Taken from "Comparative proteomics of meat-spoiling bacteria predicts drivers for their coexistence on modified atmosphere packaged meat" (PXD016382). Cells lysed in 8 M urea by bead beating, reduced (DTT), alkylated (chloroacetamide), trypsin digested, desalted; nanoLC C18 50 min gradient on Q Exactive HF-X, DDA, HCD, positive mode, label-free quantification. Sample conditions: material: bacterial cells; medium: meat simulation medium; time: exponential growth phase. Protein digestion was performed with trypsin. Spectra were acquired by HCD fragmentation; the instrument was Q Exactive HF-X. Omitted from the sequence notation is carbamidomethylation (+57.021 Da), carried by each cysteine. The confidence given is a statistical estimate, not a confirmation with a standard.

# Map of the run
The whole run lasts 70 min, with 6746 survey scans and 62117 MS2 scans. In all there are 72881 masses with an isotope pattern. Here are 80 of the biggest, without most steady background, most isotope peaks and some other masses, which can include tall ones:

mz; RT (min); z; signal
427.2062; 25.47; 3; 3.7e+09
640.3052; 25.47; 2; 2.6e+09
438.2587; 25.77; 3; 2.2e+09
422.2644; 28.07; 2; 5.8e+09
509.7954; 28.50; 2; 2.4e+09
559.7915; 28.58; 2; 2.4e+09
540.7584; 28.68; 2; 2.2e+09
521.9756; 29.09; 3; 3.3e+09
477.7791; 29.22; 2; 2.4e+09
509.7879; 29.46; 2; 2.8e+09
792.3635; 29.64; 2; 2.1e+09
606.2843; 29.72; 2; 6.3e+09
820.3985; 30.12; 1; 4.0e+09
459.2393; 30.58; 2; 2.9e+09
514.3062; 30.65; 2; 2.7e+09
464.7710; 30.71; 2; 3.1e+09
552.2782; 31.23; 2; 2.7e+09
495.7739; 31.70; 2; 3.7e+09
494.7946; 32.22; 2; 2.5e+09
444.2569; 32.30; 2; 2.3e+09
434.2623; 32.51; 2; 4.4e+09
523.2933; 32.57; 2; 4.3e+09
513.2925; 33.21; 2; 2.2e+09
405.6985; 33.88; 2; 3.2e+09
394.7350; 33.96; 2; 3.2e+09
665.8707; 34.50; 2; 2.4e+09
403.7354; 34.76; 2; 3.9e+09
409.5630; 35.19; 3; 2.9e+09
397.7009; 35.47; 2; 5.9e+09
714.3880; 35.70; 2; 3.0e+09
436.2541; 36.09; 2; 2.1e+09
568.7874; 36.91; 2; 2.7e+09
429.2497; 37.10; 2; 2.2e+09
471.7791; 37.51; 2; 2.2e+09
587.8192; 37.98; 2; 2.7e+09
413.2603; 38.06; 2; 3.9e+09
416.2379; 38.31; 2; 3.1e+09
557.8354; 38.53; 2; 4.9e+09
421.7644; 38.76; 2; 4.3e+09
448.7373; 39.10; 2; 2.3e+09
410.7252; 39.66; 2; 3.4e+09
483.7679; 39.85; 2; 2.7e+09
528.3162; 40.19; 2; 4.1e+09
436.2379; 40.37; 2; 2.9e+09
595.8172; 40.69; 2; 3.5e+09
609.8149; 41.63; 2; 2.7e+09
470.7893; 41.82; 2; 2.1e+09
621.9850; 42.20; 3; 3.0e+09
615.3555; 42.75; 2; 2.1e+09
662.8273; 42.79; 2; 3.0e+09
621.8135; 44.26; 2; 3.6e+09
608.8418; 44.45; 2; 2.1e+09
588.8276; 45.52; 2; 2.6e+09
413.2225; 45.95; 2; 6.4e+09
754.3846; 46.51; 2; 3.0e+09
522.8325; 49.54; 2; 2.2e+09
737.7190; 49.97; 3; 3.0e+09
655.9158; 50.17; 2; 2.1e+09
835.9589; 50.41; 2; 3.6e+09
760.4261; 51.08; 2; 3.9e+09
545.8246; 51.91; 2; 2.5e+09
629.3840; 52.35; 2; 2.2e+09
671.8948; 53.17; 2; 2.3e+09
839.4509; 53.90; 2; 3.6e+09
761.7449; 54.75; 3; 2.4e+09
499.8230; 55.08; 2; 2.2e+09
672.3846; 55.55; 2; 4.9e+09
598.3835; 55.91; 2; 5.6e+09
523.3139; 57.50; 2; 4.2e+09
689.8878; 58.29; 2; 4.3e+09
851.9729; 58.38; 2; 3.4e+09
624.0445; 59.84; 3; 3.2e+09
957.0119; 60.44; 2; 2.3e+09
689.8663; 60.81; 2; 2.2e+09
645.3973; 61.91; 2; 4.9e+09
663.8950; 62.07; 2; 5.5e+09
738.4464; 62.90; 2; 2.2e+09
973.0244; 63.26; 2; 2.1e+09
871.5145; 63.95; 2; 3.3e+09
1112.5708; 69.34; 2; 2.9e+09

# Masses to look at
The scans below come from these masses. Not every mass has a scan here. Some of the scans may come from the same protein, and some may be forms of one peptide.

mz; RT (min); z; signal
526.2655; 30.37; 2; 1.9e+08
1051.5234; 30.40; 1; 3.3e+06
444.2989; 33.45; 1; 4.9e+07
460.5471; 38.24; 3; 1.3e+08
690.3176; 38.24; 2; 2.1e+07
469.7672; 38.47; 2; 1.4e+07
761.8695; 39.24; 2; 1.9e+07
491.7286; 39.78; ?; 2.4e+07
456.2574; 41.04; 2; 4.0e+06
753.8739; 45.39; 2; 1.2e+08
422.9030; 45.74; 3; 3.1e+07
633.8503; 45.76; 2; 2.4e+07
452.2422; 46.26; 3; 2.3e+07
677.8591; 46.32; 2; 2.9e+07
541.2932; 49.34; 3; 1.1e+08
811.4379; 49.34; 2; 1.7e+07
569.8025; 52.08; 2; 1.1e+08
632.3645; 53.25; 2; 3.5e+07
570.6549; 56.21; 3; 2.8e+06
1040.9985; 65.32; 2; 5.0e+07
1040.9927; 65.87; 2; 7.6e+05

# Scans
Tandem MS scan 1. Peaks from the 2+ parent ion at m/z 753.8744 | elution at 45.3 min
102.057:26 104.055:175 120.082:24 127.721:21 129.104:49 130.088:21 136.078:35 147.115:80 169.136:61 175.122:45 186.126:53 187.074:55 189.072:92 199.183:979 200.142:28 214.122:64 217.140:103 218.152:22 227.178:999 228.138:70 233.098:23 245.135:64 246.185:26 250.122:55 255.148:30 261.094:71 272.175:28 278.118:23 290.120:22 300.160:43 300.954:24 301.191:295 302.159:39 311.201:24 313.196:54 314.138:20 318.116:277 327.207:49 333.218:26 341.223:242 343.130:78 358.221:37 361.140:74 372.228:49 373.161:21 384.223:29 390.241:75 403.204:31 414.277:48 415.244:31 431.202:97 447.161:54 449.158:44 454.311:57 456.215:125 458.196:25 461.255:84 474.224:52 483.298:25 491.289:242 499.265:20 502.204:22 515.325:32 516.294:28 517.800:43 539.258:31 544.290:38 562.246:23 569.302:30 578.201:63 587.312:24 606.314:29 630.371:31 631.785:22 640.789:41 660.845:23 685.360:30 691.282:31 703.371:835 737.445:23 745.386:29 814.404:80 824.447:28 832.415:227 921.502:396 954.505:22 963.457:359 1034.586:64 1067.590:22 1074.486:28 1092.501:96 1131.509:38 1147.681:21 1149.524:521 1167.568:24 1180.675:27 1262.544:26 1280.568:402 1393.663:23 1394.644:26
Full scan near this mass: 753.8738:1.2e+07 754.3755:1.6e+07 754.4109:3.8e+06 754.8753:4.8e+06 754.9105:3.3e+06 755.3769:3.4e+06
Hits:
#1 ILMGEMEPDTGSVK (0.99)
Protein: ABC-F family ATPase (CKN69_04110, A0A2R7ZUQ6)
Annotation: 147.115 y1; 246.185 y2; 333.218 y3; 390.241 y4; 491.289 y5; 606.314 y6; 703.371 y7; 832.415 y8; 963.457 y9; 1092.501 y10; 1149.524 y11; 1280.568 y12; 640.789 y12^2; 1393.663 y13; 227.178 b2; 358.221 b3; 415.244 b4; 544.290 b5; 129.104 y1-H2O; 130.088 y1-NH3; 372.228 y4-H2O; 685.360 y7-H2O; 814.404 y8-H2O; 1074.486 y10-H2O; 1131.509 y11-H2O; 631.785 y12-H2O^2; 199.183 a2; 516.294 a5; 187.074 int. GE; 189.072 int. MG; 217.140 int. LM-CO; 233.098 int. EM-CO; 245.135 int. LM; 261.094 int. EM; 302.159 int. LMG; 314.138 int. PDT; 318.116 int. MGE; 431.202 int. LMGE; 447.161 int. GEME; 449.158 int. MGEM; 458.196 int. PDTGS; 102.057 imm. E; 104.055 imm. M
Probably co-isolated: DSGTILPGHGGILDR [z=2] - 175.122 y1; 361.140 b4; 474.224 b5; 587.312 b6; 824.447 y8; 921.502 y9; 1034.586 y10; 1147.681 y11

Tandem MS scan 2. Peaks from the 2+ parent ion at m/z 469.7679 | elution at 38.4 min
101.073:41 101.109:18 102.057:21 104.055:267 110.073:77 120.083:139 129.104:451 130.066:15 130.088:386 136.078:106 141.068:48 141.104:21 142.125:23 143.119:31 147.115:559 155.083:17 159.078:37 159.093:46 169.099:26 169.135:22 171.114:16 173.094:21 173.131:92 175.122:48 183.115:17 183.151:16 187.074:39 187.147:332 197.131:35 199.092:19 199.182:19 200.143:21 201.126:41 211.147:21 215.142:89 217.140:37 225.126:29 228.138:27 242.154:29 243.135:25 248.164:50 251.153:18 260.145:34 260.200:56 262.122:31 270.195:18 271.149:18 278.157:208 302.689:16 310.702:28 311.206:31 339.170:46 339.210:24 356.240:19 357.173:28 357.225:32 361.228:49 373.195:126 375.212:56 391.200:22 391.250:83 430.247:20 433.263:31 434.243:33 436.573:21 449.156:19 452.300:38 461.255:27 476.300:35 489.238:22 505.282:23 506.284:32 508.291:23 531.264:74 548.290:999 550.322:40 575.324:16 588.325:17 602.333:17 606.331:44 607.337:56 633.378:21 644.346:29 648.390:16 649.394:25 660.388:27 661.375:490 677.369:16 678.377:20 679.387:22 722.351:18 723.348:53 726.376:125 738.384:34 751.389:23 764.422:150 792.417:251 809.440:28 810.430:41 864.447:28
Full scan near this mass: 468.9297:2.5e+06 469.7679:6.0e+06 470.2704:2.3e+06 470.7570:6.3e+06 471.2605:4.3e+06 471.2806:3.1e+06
Hits:
#1 RLYDIMK (0.90)
Protein: ABC-F family ATPase (CKN69_04110, A0A2R7ZUQ6)
Annotation: 147.115 y1; 278.157 y2; 270.195 b2; 433.263 b3; 548.290 b4; 661.375 b5; 792.417 b6; 129.104 y1-H2O; 130.088 y1-NH3; 260.145 y2-H2O; 531.264 b4-NH3; 644.346 b5-NH3; 633.378 a5; 764.422 a6; 461.255 precursor-NH3^2; 101.109 imm. K; 104.055 imm. M; 136.078 imm. Y

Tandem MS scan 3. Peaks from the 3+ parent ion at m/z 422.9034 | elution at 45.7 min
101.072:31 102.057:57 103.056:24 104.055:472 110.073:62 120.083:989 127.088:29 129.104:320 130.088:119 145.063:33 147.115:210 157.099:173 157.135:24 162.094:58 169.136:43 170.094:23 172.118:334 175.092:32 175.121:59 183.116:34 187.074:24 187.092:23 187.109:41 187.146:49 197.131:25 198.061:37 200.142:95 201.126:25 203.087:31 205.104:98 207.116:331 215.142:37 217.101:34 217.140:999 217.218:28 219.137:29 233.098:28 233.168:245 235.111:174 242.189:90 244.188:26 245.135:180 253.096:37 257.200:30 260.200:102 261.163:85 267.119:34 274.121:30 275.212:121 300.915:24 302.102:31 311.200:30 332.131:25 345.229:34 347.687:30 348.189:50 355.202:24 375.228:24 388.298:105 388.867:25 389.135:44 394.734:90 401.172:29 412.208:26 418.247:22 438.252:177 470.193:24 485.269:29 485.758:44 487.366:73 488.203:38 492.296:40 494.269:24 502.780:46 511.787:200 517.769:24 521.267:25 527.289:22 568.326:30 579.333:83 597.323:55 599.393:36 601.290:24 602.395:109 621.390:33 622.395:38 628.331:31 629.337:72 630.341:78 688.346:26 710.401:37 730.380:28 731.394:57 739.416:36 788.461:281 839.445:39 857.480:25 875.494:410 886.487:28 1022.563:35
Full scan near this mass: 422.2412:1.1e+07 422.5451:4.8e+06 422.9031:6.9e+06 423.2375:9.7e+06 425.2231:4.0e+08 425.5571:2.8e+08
Hits:
#1 MLFSGEDVLKK (0.99)
Protein: ABC-F family ATPase (CKN69_04110, A0A2R7ZUQ6)
Annotation: 147.115 y1; 275.212 y2; 388.298 y3; 487.366 y4; 244.188 y4^2; 602.395 y5; 788.461 y7; 394.734 y7^2; 875.494 y8; 438.252 y8^2; 1022.563 y9; 511.787 y9^2; 568.326 y10^2; 245.135 b2; 129.104 y1-H2O; 130.088 y1-NH3; 257.200 y2-H2O; 857.480 y8-H2O; 502.780 y9-H2O^2; 217.140 a2; 145.063 int. SG; 187.074 int. GE; 207.116 int. FS-CO; 217.101 int. FS-H2O; 233.168 int. LF-CO; 235.111 int. FS; 242.189 int. LK; 261.163 int. LF; 302.102 int. GED; 389.135 int. SGED; 401.172 int. GEDV; 102.057 imm. E; 104.055 imm. M; 120.083 imm. F

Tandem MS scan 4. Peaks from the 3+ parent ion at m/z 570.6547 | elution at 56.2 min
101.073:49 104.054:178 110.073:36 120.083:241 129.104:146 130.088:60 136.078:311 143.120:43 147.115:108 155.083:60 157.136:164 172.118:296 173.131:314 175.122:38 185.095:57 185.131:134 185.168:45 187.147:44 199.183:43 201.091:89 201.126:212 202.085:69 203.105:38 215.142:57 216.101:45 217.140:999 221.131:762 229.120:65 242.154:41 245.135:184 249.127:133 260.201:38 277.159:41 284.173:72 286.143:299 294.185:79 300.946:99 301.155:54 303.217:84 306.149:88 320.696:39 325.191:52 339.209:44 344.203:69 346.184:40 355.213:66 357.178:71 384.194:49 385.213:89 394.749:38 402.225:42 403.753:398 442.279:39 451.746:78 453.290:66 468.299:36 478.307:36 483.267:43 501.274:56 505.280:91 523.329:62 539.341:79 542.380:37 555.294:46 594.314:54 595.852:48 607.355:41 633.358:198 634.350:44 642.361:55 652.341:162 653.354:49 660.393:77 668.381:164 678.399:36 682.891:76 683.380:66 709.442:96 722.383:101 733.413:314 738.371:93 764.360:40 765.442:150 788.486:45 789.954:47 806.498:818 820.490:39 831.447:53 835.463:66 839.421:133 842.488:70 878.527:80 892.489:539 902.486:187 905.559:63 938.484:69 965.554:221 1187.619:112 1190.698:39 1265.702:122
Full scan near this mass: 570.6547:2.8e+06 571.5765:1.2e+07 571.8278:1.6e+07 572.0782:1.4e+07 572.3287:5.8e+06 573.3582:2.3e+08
Hits:
#1 MITVSNVSLLFSDRK (0.99)
Protein: ABC-F family ATPase (CKN69_04110, A0A2R7ZUQ6)
Annotation: 147.115 y1; 303.217 y2; 505.280 y4; 765.442 y6; 878.527 y7; 965.554 y8; 1265.702 y11; 633.358 y11^2; 682.891 y12^2; 733.413 y13^2; 789.954 y14^2; 245.135 b2; 346.184 b3; 129.104 y1-H2O; 130.088 y1-NH3; 217.140 a2; 301.155 int. VSN; 104.054 imm. M; 120.083 imm. F
Probably co-isolated: TFGLDEAFLK [z=2] - 249.127 b2; 260.201 y2; 306.149 b3; 478.307 y4; 607.355 y5; 722.383 y6; 835.463 y7; 892.489 y8

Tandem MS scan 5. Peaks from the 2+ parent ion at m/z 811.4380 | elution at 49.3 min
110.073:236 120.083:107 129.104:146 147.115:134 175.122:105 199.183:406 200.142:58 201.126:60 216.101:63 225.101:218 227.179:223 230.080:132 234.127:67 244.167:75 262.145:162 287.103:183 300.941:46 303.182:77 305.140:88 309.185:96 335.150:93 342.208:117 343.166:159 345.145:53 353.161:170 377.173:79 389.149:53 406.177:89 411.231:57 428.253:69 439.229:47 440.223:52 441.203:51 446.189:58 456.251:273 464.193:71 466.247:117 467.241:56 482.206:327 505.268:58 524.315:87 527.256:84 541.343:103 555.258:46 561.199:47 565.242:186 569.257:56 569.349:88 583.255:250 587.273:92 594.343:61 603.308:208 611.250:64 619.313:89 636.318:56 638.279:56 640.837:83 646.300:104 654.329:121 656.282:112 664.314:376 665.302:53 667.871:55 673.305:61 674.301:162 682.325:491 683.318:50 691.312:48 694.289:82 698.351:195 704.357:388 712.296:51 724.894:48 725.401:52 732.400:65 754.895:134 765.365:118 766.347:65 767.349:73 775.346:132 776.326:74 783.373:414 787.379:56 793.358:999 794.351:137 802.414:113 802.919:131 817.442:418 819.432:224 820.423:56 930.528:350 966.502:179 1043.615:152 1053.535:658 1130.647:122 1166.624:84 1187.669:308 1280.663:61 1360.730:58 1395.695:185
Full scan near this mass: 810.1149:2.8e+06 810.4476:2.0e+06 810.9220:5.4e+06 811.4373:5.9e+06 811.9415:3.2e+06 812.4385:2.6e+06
Hits:
#1 ILDNISFSLNKDDK (0.99)
Protein: ABC-F family ATPase (CKN69_04110, A0A2R7ZUQ6)
Annotation: 147.115 y1; 262.145 y2; 377.173 y3; 505.268 y4; 619.313 y5; 732.400 y6; 819.432 y7; 966.502 y8; 1053.535 y9; 1166.624 y10; 1280.663 y11; 640.837 y11^2; 1395.695 y12; 698.351 y12^2; 754.895 y13^2; 227.179 b2; 342.208 b3; 456.251 b4; 1360.730 b12; 129.104 y1-H2O; 439.229 b4-NH3; 199.183 a2; 802.919 precursor-NH3^2; 343.166 int. LDN; 120.083 imm. F
Probably co-isolated: GDNFGSLIITHYQR [z=2] - 175.122 y1; 287.103 b3; 303.182 y2; 466.247 y3; 603.308 y4; 691.312 b7; 704.357 y5; 817.442 y6; 930.528 y7; 1043.615 y8; 1130.647 y9; 1187.669 y10

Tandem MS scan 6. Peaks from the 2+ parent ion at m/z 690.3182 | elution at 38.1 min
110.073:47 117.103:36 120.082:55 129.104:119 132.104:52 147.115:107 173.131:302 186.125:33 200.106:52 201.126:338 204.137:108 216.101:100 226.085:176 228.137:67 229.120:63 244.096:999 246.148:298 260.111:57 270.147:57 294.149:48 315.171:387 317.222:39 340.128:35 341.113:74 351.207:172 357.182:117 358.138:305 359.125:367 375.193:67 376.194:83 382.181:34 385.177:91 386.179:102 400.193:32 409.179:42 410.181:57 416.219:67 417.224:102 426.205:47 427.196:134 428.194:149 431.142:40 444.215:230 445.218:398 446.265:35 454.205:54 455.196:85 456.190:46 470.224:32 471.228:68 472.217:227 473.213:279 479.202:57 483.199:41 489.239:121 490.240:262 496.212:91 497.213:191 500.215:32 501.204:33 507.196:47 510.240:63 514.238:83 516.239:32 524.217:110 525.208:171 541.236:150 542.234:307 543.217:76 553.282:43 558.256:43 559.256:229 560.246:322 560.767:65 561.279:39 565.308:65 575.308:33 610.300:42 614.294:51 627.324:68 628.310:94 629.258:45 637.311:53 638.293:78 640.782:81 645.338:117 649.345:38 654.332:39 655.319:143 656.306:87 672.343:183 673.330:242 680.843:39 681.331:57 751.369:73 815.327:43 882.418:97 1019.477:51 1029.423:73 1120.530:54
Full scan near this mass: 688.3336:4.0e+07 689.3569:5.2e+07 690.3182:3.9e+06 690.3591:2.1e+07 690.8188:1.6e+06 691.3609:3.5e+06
Hits:
#1 VCTHMADVDFGK (0.90)
Protein: ABC-F family ATPase (CKN69_04110, A0A2R7ZUQ6)
Annotation: 147.115 y1; 204.137 y2; 351.207 y3; 565.308 y5; 751.369 y7; 376.194 y7^2; 882.418 y8; 1019.477 y9; 510.240 y9^2; 1120.530 y10; 560.767 y10^2; 640.782 y11^2; 260.111 b2; 629.258 b5; 815.327 b7; 1029.423 b9; 129.104 y1-H2O; 186.125 y2-H2O; 110.073 imm. H; 120.082 imm. F

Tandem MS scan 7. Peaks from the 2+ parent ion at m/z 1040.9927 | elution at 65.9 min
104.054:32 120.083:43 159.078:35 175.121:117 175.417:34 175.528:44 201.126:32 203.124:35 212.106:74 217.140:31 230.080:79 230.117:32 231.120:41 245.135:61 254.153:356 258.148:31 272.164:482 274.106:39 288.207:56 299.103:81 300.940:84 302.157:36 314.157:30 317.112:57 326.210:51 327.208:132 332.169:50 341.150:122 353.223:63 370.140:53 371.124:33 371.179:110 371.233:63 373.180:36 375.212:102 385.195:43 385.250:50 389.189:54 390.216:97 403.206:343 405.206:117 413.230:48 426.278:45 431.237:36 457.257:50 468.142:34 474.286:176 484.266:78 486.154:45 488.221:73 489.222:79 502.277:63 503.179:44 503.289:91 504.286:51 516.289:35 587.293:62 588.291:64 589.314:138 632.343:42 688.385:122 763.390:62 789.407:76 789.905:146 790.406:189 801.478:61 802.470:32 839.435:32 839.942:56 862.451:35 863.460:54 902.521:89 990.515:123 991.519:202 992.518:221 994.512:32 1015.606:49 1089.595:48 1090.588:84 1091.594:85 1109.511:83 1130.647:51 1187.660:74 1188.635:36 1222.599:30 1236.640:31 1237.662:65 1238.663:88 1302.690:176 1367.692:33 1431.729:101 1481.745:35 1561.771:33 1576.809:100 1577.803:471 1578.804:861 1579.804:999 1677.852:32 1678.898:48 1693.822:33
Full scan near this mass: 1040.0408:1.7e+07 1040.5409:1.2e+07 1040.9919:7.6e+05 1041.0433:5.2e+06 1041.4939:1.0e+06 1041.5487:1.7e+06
Hits:
#1 DNSADFEN[Deamidated]GDLTIVDWLR (0.98)
Protein: ABC-F family ATPase (CKN69_04110, A0A2R7ZUQ6)
Annotation: 175.121 y1; 288.207 y2; 474.286 y3; 589.314 y4; 688.385 y5; 801.478 y6; 902.521 y7; 1015.606 y8; 1130.647 y9; 1187.660 y10; 1302.690 y11; 1431.729 y12; 1578.804 y13; 789.905 y13^2; 1693.822 y14; 230.080 b2; 317.112 b3; 503.179 b5; 457.257 y3-NH3; 1561.771 y13-NH3; 299.103 b3-H2O; 370.140 b4-H2O; 371.124 b4-NH3; 486.154 b5-NH3; 274.106 int. SAD; 120.083 imm. F; 790.406 y13^2 isotope; 1579.804 y13 isotope

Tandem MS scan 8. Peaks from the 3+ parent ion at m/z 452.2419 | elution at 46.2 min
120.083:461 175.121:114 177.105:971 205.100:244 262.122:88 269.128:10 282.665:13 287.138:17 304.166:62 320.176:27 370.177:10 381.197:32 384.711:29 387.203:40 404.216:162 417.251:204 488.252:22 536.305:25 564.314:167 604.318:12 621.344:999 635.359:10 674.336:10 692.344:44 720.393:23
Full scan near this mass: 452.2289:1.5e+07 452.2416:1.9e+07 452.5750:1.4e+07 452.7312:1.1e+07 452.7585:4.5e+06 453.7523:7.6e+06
Hits:
#1 RYPFVGFTPDR (0.99)
Protein: ABC-F family ATPase (CKN69_04110, A0A2R7ZUQ6)
Annotation: 175.121 y1; 387.203 y3; 488.252 y4; 692.344 y6; 320.176 b2; 720.393 b6; 370.177 y3-NH3; 674.336 y6-H2O; 120.083 imm. F

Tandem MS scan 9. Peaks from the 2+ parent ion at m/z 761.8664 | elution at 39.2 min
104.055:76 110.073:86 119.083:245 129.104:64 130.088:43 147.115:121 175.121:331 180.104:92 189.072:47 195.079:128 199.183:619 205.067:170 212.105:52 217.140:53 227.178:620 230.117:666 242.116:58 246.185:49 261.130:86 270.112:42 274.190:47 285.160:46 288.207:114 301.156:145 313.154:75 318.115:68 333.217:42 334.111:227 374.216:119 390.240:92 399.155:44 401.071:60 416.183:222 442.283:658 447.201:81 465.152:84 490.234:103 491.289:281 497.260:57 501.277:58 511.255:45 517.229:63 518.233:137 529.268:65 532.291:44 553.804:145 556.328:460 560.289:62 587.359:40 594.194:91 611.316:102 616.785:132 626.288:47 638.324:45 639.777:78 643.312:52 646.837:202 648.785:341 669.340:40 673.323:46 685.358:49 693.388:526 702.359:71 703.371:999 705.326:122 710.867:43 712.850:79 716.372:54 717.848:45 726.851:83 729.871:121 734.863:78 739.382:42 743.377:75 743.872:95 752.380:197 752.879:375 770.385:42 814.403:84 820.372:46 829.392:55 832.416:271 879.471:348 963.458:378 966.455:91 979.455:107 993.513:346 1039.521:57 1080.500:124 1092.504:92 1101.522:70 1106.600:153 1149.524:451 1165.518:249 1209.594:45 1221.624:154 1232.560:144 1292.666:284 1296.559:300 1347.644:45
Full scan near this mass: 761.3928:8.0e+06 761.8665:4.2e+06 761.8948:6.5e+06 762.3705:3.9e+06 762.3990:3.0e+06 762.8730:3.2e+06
Compared with scan 1, this peptide measures about 15.98 Da heavier. Shared peaks include that scan's y3, y4, y5, y7, y8, y9, y10 and y11. Moved by the same mass, divided by the ion's charge: scan 1's b3 to 374.216, y12 to 1296.559, y12^2 to 648.785.
Hits:
#1 ILM[Oxidation]GEMEPDTGSVK (0.90)
Protein: ABC-F family ATPase (CKN69_04110, A0A2R7ZUQ6)
Annotation: 147.115 y1; 246.185 y2; 333.217 y3; 390.240 y4; 491.289 y5; 703.371 y7; 832.416 y8; 963.458 y9; 1092.504 y10; 1149.524 y11; 1296.559 y12; 648.785 y12^2; 705.326 y13^2; 227.178 b2; 374.216 b3; 820.372 b7; 129.104 y1-H2O; 130.088 y1-NH3; 685.358 y7-H2O; 814.403 y8-H2O; 1232.560 y12-CH4SO; 616.785 y12-CH4SO^2; 639.777 y12-H2O^2; 199.183 a2; 729.871 precursor-CH4SO^2; 318.115 int. GEM; 334.111 int. M[Oxidation]GE; 465.152 int. M[Oxidation]GEM; 104.055 imm. M
Probably co-isolated: TQADLNWHNPAVR [z=2] - 175.121 y1; 230.117 b2; 274.190 y2; 301.156 b3; 416.183 b4; 442.283 y4; 529.268 b5; 556.328 y5; 643.312 b6; 693.388 y6; 829.392 b7; 879.471 y7; 966.455 b8; 993.513 y8; 1080.500 b9; 1106.600 y9; 1221.624 y10; 1292.666 y11

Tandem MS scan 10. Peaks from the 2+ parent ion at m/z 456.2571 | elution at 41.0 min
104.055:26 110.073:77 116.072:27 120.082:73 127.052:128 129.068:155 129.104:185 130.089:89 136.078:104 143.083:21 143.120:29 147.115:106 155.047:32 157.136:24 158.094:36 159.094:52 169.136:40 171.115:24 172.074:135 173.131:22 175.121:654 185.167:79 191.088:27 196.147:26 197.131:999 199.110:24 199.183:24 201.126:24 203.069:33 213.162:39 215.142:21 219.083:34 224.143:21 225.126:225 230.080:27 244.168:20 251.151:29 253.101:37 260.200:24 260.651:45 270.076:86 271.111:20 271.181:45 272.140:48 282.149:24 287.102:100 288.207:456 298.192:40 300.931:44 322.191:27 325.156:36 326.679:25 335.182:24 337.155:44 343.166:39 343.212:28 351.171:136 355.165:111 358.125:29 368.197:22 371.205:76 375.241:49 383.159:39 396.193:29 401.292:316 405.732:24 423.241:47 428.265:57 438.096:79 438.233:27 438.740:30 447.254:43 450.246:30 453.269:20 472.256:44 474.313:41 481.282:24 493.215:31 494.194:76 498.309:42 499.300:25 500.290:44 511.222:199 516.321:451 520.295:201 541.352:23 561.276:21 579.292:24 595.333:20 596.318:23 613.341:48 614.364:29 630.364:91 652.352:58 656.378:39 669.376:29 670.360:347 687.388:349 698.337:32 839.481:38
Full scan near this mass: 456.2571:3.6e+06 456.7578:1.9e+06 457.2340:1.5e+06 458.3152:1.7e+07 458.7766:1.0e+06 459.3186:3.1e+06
Hits:
#1 [Glu->pyro-Glu]-EIGNDLIR (0.75)
Protein: ABC-F family ATPase (CKN69_04110, A0A2R7ZUQ6), if the peptide is right
Annotation: 175.121 y1; 288.207 y2; 401.292 y3; 516.321 y4; 630.364 y5; 687.388 y6; 225.126 b2; 282.149 b3; 396.193 b4; 511.222 b5; 158.094 y1-NH3; 271.181 y2-NH3; 498.309 y4-H2O; 499.300 y4-NH3; 613.341 y5-NH3; 669.376 y6-H2O; 670.360 y6-NH3; 493.215 b5-H2O; 494.194 b5-NH3; 197.131 a2; 368.197 a4; 447.254 precursor-H2O^2; 143.120 int. IG-CO; 171.115 int. IG; 172.074 int. GN; 230.080 int. ND; 287.102 int. GND; 343.166 int. NDL

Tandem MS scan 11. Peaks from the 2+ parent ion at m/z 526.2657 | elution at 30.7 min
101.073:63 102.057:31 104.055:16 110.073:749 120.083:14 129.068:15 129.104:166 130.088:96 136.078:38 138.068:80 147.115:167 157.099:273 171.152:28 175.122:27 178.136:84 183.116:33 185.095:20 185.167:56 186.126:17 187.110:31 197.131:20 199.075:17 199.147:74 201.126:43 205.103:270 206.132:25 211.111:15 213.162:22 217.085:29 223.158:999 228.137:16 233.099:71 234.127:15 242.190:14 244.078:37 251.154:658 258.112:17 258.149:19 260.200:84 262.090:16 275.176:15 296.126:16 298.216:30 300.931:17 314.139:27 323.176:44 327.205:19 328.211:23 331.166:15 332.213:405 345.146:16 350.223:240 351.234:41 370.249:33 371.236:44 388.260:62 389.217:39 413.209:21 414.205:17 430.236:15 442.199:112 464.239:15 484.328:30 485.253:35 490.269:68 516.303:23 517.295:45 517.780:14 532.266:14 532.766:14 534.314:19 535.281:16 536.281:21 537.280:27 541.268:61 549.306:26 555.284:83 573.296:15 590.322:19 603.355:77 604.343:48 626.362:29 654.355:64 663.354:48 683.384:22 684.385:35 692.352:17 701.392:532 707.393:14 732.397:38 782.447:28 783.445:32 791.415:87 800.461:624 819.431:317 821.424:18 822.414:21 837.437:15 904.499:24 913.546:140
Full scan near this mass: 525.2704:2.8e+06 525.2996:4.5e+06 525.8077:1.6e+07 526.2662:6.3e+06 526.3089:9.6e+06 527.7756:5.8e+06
Hits:
#1 TMSELTGGQK (0.90)
Protein: ABC-F family ATPase (CKN69_04110, A0A2R7ZUQ6)
Annotation: 147.115 y1; 275.176 y2; 389.217 y4; 490.269 y5; 603.355 y6; 732.397 y7; 819.431 y8; 233.099 b2; 129.104 y1-H2O; 130.088 y1-NH3; 258.149 y2-NH3; 205.103 a2; 101.073 imm. Q; 102.057 imm. E; 104.055 imm. M
Probably co-isolated: HIVPSEQLK [z=2] - 251.154 b2; 260.200 y2; 350.223 b3; 388.260 y3; 534.314 b5; 604.343 y5; 663.354 b6; 701.392 y6; 791.415 b7; 800.461 y7; 904.499 b8; 913.546 y8

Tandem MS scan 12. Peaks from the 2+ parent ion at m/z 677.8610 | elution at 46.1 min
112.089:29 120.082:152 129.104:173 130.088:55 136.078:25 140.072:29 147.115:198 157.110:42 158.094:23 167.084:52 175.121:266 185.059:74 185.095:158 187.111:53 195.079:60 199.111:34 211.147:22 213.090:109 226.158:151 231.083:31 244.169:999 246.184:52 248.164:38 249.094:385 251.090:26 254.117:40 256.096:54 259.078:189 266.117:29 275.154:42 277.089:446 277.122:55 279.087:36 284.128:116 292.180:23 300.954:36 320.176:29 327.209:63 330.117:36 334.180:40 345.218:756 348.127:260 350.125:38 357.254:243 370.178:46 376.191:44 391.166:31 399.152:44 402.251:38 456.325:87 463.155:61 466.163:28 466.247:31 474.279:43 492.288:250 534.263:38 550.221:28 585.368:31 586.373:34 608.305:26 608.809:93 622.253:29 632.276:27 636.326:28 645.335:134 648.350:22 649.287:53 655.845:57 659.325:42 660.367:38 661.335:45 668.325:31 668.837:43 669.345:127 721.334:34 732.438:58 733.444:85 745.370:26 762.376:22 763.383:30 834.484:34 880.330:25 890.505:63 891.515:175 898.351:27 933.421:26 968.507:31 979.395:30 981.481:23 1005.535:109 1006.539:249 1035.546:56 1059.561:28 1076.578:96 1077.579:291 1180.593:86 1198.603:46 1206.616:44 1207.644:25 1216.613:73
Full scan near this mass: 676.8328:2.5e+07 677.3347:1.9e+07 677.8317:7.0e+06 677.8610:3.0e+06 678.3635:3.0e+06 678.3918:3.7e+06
Hits:
#1 RYPFVGFTPDR (0.90)
Protein: ABC-F family ATPase (CKN69_04110, A0A2R7ZUQ6)
Annotation: 175.121 y1; 1035.546 y9; 1198.603 y10; 320.176 b2; 968.507 b8; 1180.593 b10; 157.110 y1-H2O; 158.094 y1-NH3; 370.178 y3-NH3; 292.180 a2; 669.345 precursor-NH3^2; 112.089 imm. R-NH3; 120.082 imm. F; 136.078 imm. Y

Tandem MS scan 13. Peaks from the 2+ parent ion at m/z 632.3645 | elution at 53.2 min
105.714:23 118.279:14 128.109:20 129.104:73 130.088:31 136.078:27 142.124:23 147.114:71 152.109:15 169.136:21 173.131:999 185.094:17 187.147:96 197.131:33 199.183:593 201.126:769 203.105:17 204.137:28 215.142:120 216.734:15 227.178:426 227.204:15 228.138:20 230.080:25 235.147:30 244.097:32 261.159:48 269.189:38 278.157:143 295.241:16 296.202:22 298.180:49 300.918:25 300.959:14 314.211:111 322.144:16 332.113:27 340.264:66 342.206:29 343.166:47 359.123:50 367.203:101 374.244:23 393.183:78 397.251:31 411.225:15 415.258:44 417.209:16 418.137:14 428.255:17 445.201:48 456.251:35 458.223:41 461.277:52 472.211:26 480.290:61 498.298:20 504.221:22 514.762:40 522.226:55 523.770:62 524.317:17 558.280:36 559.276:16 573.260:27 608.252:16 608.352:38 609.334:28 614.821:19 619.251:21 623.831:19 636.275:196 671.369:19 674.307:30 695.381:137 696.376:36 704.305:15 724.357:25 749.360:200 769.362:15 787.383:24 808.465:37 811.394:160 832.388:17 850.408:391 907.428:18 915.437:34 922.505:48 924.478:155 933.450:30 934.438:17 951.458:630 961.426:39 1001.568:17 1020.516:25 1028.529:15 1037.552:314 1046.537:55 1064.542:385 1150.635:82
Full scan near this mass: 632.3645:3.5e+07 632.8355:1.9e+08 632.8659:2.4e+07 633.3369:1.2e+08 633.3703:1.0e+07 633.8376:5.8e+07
Compared with scan 5, this peptide measures about 358.15 Da lighter. The peaks in common include scan 5's b2, b3, b4 and y1. Shifted by that mass: that scan's y5 to 261.159 (y2 here), y6 to 374.244 (y3 here), y7 to 461.277 (y4 here), y8 to 608.352 (y5 here), y9 to 695.381 (y6 here).
Hits:
#1 ILDNISFSLNK (0.90)
Protein: ABC-F family ATPase (CKN69_04110, A0A2R7ZUQ6)
Annotation: 147.114 y1; 261.159 y2; 374.244 y3; 461.277 y4; 608.352 y5; 695.381 y6; 808.465 y7; 922.505 y8; 227.178 b2; 342.206 b3; 456.251 b4; 129.104 y1-H2O; 130.088 y1-NH3; 1020.516 y9-NH3; 199.183 a2; 314.211 a3; 428.255 a4; 322.144 int. SFS; 343.166 int. LDN
Probably co-isolated: SLLTTLNEDMK [z=2] - 201.126 b2; 278.157 y2; 393.183 y3; 415.258 b4; 522.226 y4; 636.275 y5; 749.360 y6; 850.408 y7; 951.458 y8; 1064.542 y9

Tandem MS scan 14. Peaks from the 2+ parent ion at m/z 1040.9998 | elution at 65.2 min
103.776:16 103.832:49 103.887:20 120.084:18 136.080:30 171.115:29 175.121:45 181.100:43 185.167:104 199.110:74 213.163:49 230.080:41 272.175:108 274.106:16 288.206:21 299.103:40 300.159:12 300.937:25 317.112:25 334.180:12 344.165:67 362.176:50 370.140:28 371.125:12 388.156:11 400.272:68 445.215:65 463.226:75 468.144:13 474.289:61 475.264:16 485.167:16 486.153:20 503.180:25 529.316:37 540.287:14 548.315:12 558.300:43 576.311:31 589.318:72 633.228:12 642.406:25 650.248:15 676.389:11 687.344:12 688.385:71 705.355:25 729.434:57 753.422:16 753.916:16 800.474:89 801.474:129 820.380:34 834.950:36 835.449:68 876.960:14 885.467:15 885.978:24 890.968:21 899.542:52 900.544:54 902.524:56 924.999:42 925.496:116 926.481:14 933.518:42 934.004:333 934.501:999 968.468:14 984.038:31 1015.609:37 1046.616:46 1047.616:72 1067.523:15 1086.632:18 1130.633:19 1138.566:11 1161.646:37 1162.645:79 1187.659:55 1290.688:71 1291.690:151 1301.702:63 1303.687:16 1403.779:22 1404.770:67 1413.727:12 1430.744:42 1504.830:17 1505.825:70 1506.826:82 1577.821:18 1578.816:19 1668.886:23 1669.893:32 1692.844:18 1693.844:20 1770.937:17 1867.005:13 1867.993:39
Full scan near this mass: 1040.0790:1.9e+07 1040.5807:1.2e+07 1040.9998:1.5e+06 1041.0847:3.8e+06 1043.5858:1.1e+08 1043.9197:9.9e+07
Hits:
#1 DNSADFENGDLTIVDWLR picked at isotope +1 (0.99)
Protein: ABC-F family ATPase (CKN69_04110, A0A2R7ZUQ6)
Annotation: 175.121 y1; 288.206 y2; 474.289 y3; 589.318 y4; 688.385 y5; 801.474 y6; 902.524 y7; 1015.609 y8; 1130.633 y9; 1187.659 y10; 1301.702 y11; 1430.744 y12; 1577.821 y13; 1692.844 y14; 230.080 b2; 317.112 b3; 388.156 b4; 503.180 b5; 650.248 b6; 1413.727 y12-NH3; 299.103 b3-H2O; 370.140 b4-H2O; 371.125 b4-NH3; 485.167 b5-H2O; 486.153 b5-NH3; 633.228 b6-NH3; 120.084 imm. F; 1578.816 y13 isotope; 1693.844 y14 isotope

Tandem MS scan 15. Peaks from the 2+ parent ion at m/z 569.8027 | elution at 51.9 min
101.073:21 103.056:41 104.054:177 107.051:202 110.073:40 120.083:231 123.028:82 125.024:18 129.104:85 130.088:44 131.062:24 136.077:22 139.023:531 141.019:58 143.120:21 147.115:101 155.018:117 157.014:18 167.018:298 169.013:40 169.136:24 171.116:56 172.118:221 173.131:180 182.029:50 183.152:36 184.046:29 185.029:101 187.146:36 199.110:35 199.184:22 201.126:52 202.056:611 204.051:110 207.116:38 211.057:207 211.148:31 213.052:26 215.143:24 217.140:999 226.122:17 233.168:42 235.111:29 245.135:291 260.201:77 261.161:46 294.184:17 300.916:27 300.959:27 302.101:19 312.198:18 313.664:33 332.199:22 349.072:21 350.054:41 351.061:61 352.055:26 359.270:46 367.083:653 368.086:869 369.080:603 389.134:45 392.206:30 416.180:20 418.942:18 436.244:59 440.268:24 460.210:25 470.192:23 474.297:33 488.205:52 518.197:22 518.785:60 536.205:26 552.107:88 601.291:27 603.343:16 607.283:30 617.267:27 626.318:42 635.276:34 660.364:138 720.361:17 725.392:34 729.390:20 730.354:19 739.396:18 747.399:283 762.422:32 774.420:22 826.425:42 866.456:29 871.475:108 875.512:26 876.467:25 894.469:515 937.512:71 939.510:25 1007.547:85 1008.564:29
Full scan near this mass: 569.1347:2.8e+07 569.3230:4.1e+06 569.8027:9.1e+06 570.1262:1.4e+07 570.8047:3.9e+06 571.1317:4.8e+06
Relative to scan 3, the neutral mass is about 128.10 Da lighter. Shared peaks include that scan's b2 and y1. Moved by the same mass: that scan's y3 to 260.201 (y2 here), y4 to 359.270 (y3 here), y5 to 474.297 (y4 here), y7 to 660.364 (y6 here), y8 to 747.399 (y7 here).
Hits:
#1 MLFSGEDVLK (0.99)
Protein: ABC-F family ATPase (CKN69_04110, A0A2R7ZUQ6)
Annotation: 147.115 y1; 260.201 y2; 359.270 y3; 474.297 y4; 603.343 y5; 660.364 y6; 747.399 y7; 894.469 y8; 1007.547 y9; 245.135 b2; 392.206 b3; 129.104 y1-H2O; 130.088 y1-NH3; 729.390 y7-H2O; 217.140 a2; 302.101 int. GED; 389.134 int. SGED; 104.054 imm. M; 120.083 imm. F

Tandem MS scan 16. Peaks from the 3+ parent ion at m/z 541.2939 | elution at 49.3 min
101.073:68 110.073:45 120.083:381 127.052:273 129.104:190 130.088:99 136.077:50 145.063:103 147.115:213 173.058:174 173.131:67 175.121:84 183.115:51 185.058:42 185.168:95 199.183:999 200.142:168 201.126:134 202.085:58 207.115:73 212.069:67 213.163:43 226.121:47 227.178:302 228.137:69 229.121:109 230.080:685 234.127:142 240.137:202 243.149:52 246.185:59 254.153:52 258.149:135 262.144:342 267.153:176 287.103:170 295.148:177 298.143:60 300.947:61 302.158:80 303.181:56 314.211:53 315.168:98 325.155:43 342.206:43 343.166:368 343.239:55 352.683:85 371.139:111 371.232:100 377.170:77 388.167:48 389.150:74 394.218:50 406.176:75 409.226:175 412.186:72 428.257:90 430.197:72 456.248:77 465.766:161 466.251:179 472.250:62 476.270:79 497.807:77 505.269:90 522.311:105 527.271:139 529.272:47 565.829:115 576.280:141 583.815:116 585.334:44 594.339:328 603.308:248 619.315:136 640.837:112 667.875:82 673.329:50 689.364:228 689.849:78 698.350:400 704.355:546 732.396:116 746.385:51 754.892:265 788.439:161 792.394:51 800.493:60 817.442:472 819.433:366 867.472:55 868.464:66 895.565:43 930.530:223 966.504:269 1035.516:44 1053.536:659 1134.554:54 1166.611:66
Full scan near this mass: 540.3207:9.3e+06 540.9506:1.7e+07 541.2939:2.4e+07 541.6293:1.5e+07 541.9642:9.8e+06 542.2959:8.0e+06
Same neutral mass as scan 5, at another charge and at about the same time. Recurring here: that scan's y6, y7, y8, y9, y10, y11^2, y12^2 and y13^2.
Hits:
#1 ILDNISFSLNKDDK (0.99)
Protein: ABC-F family ATPase (CKN69_04110, A0A2R7ZUQ6)
Annotation: 147.115 y1; 262.144 y2; 377.170 y3; 505.269 y4; 619.315 y5; 732.396 y6; 819.433 y7; 966.504 y8; 1053.536 y9; 527.271 y9^2; 1166.611 y10; 583.815 y10^2; 640.837 y11^2; 698.350 y12^2; 754.892 y13^2; 227.178 b2; 342.206 b3; 456.248 b4; 129.104 y1-H2O; 130.088 y1-NH3; 1035.516 y9-H2O; 746.385 y13-NH3^2; 199.183 a2; 314.211 a3; 428.257 a4; 315.168 int. NIS; 343.166 int. LDN; 430.197 int. DNIS; 120.083 imm. F
Probably co-isolated: GDNFGSLIITHYQR [z=3] - 173.058 b2; 175.121 y1; 287.103 b3; 303.181 y2; 603.308 y4; 704.355 y5; 817.442 y6; 930.530 y7

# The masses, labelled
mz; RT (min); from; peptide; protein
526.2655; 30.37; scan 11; TMSELTGGQK; ABC-F family ATPase (A0A2R7ZUQ6)
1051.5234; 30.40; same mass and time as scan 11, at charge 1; TMSELTGGQK; ABC-F family ATPase (A0A2R7ZUQ6)
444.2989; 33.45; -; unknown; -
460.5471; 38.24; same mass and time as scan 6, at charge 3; VCTHMADVDFGK; ABC-F family ATPase (A0A2R7ZUQ6)
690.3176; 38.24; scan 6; VCTHMADVDFGK; ABC-F family ATPase (A0A2R7ZUQ6)
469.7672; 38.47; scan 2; RLYDIMK; ABC-F family ATPase (A0A2R7ZUQ6)
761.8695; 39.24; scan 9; ILM[Oxidation]GEMEPDTGSVK; ABC-F family ATPase (A0A2R7ZUQ6)
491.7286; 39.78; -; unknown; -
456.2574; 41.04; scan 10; [Glu->pyro-Glu]-EIGNDLIR (uncertain); ABC-F family ATPase (A0A2R7ZUQ6), if the peptide is right
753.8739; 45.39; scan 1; ILMGEMEPDTGSVK; ABC-F family ATPase (A0A2R7ZUQ6)
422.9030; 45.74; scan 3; MLFSGEDVLKK; ABC-F family ATPase (A0A2R7ZUQ6)
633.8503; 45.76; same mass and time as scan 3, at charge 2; MLFSGEDVLKK; ABC-F family ATPase (A0A2R7ZUQ6)
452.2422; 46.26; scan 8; RYPFVGFTPDR; ABC-F family ATPase (A0A2R7ZUQ6)
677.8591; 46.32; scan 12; RYPFVGFTPDR; ABC-F family ATPase (A0A2R7ZUQ6)
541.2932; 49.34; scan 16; ILDNISFSLNKDDK; ABC-F family ATPase (A0A2R7ZUQ6)
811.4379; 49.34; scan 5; ILDNISFSLNKDDK; ABC-F family ATPase (A0A2R7ZUQ6)
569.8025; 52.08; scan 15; MLFSGEDVLK; ABC-F family ATPase (A0A2R7ZUQ6)
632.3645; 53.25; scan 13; ILDNISFSLNK; ABC-F family ATPase (A0A2R7ZUQ6)
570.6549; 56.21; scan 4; MITVSNVSLLFSDRK; ABC-F family ATPase (A0A2R7ZUQ6)
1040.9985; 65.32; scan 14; DNSADFENGDLTIVDWLR picked at isotope +1; ABC-F family ATPase (A0A2R7ZUQ6)
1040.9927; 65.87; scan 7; DNSADFEN[Deamidated]GDLTIVDWLR; ABC-F family ATPase (A0A2R7ZUQ6)

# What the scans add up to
- Scans 1, 2, 3, 4, 5, 6, 7, 8, 9, 11, 12, 13, 14, 15 and 16: 11 peptides of ABC-F family ATPase (CKN69_04110, A0A2R7ZUQ6). These scans cover residues 1-15, 91-97, 152-161, 218-229, 303-313, 334-347, 364-377, 390-407 and 427-437 of its 542 residues. Scan 10 may belong here too.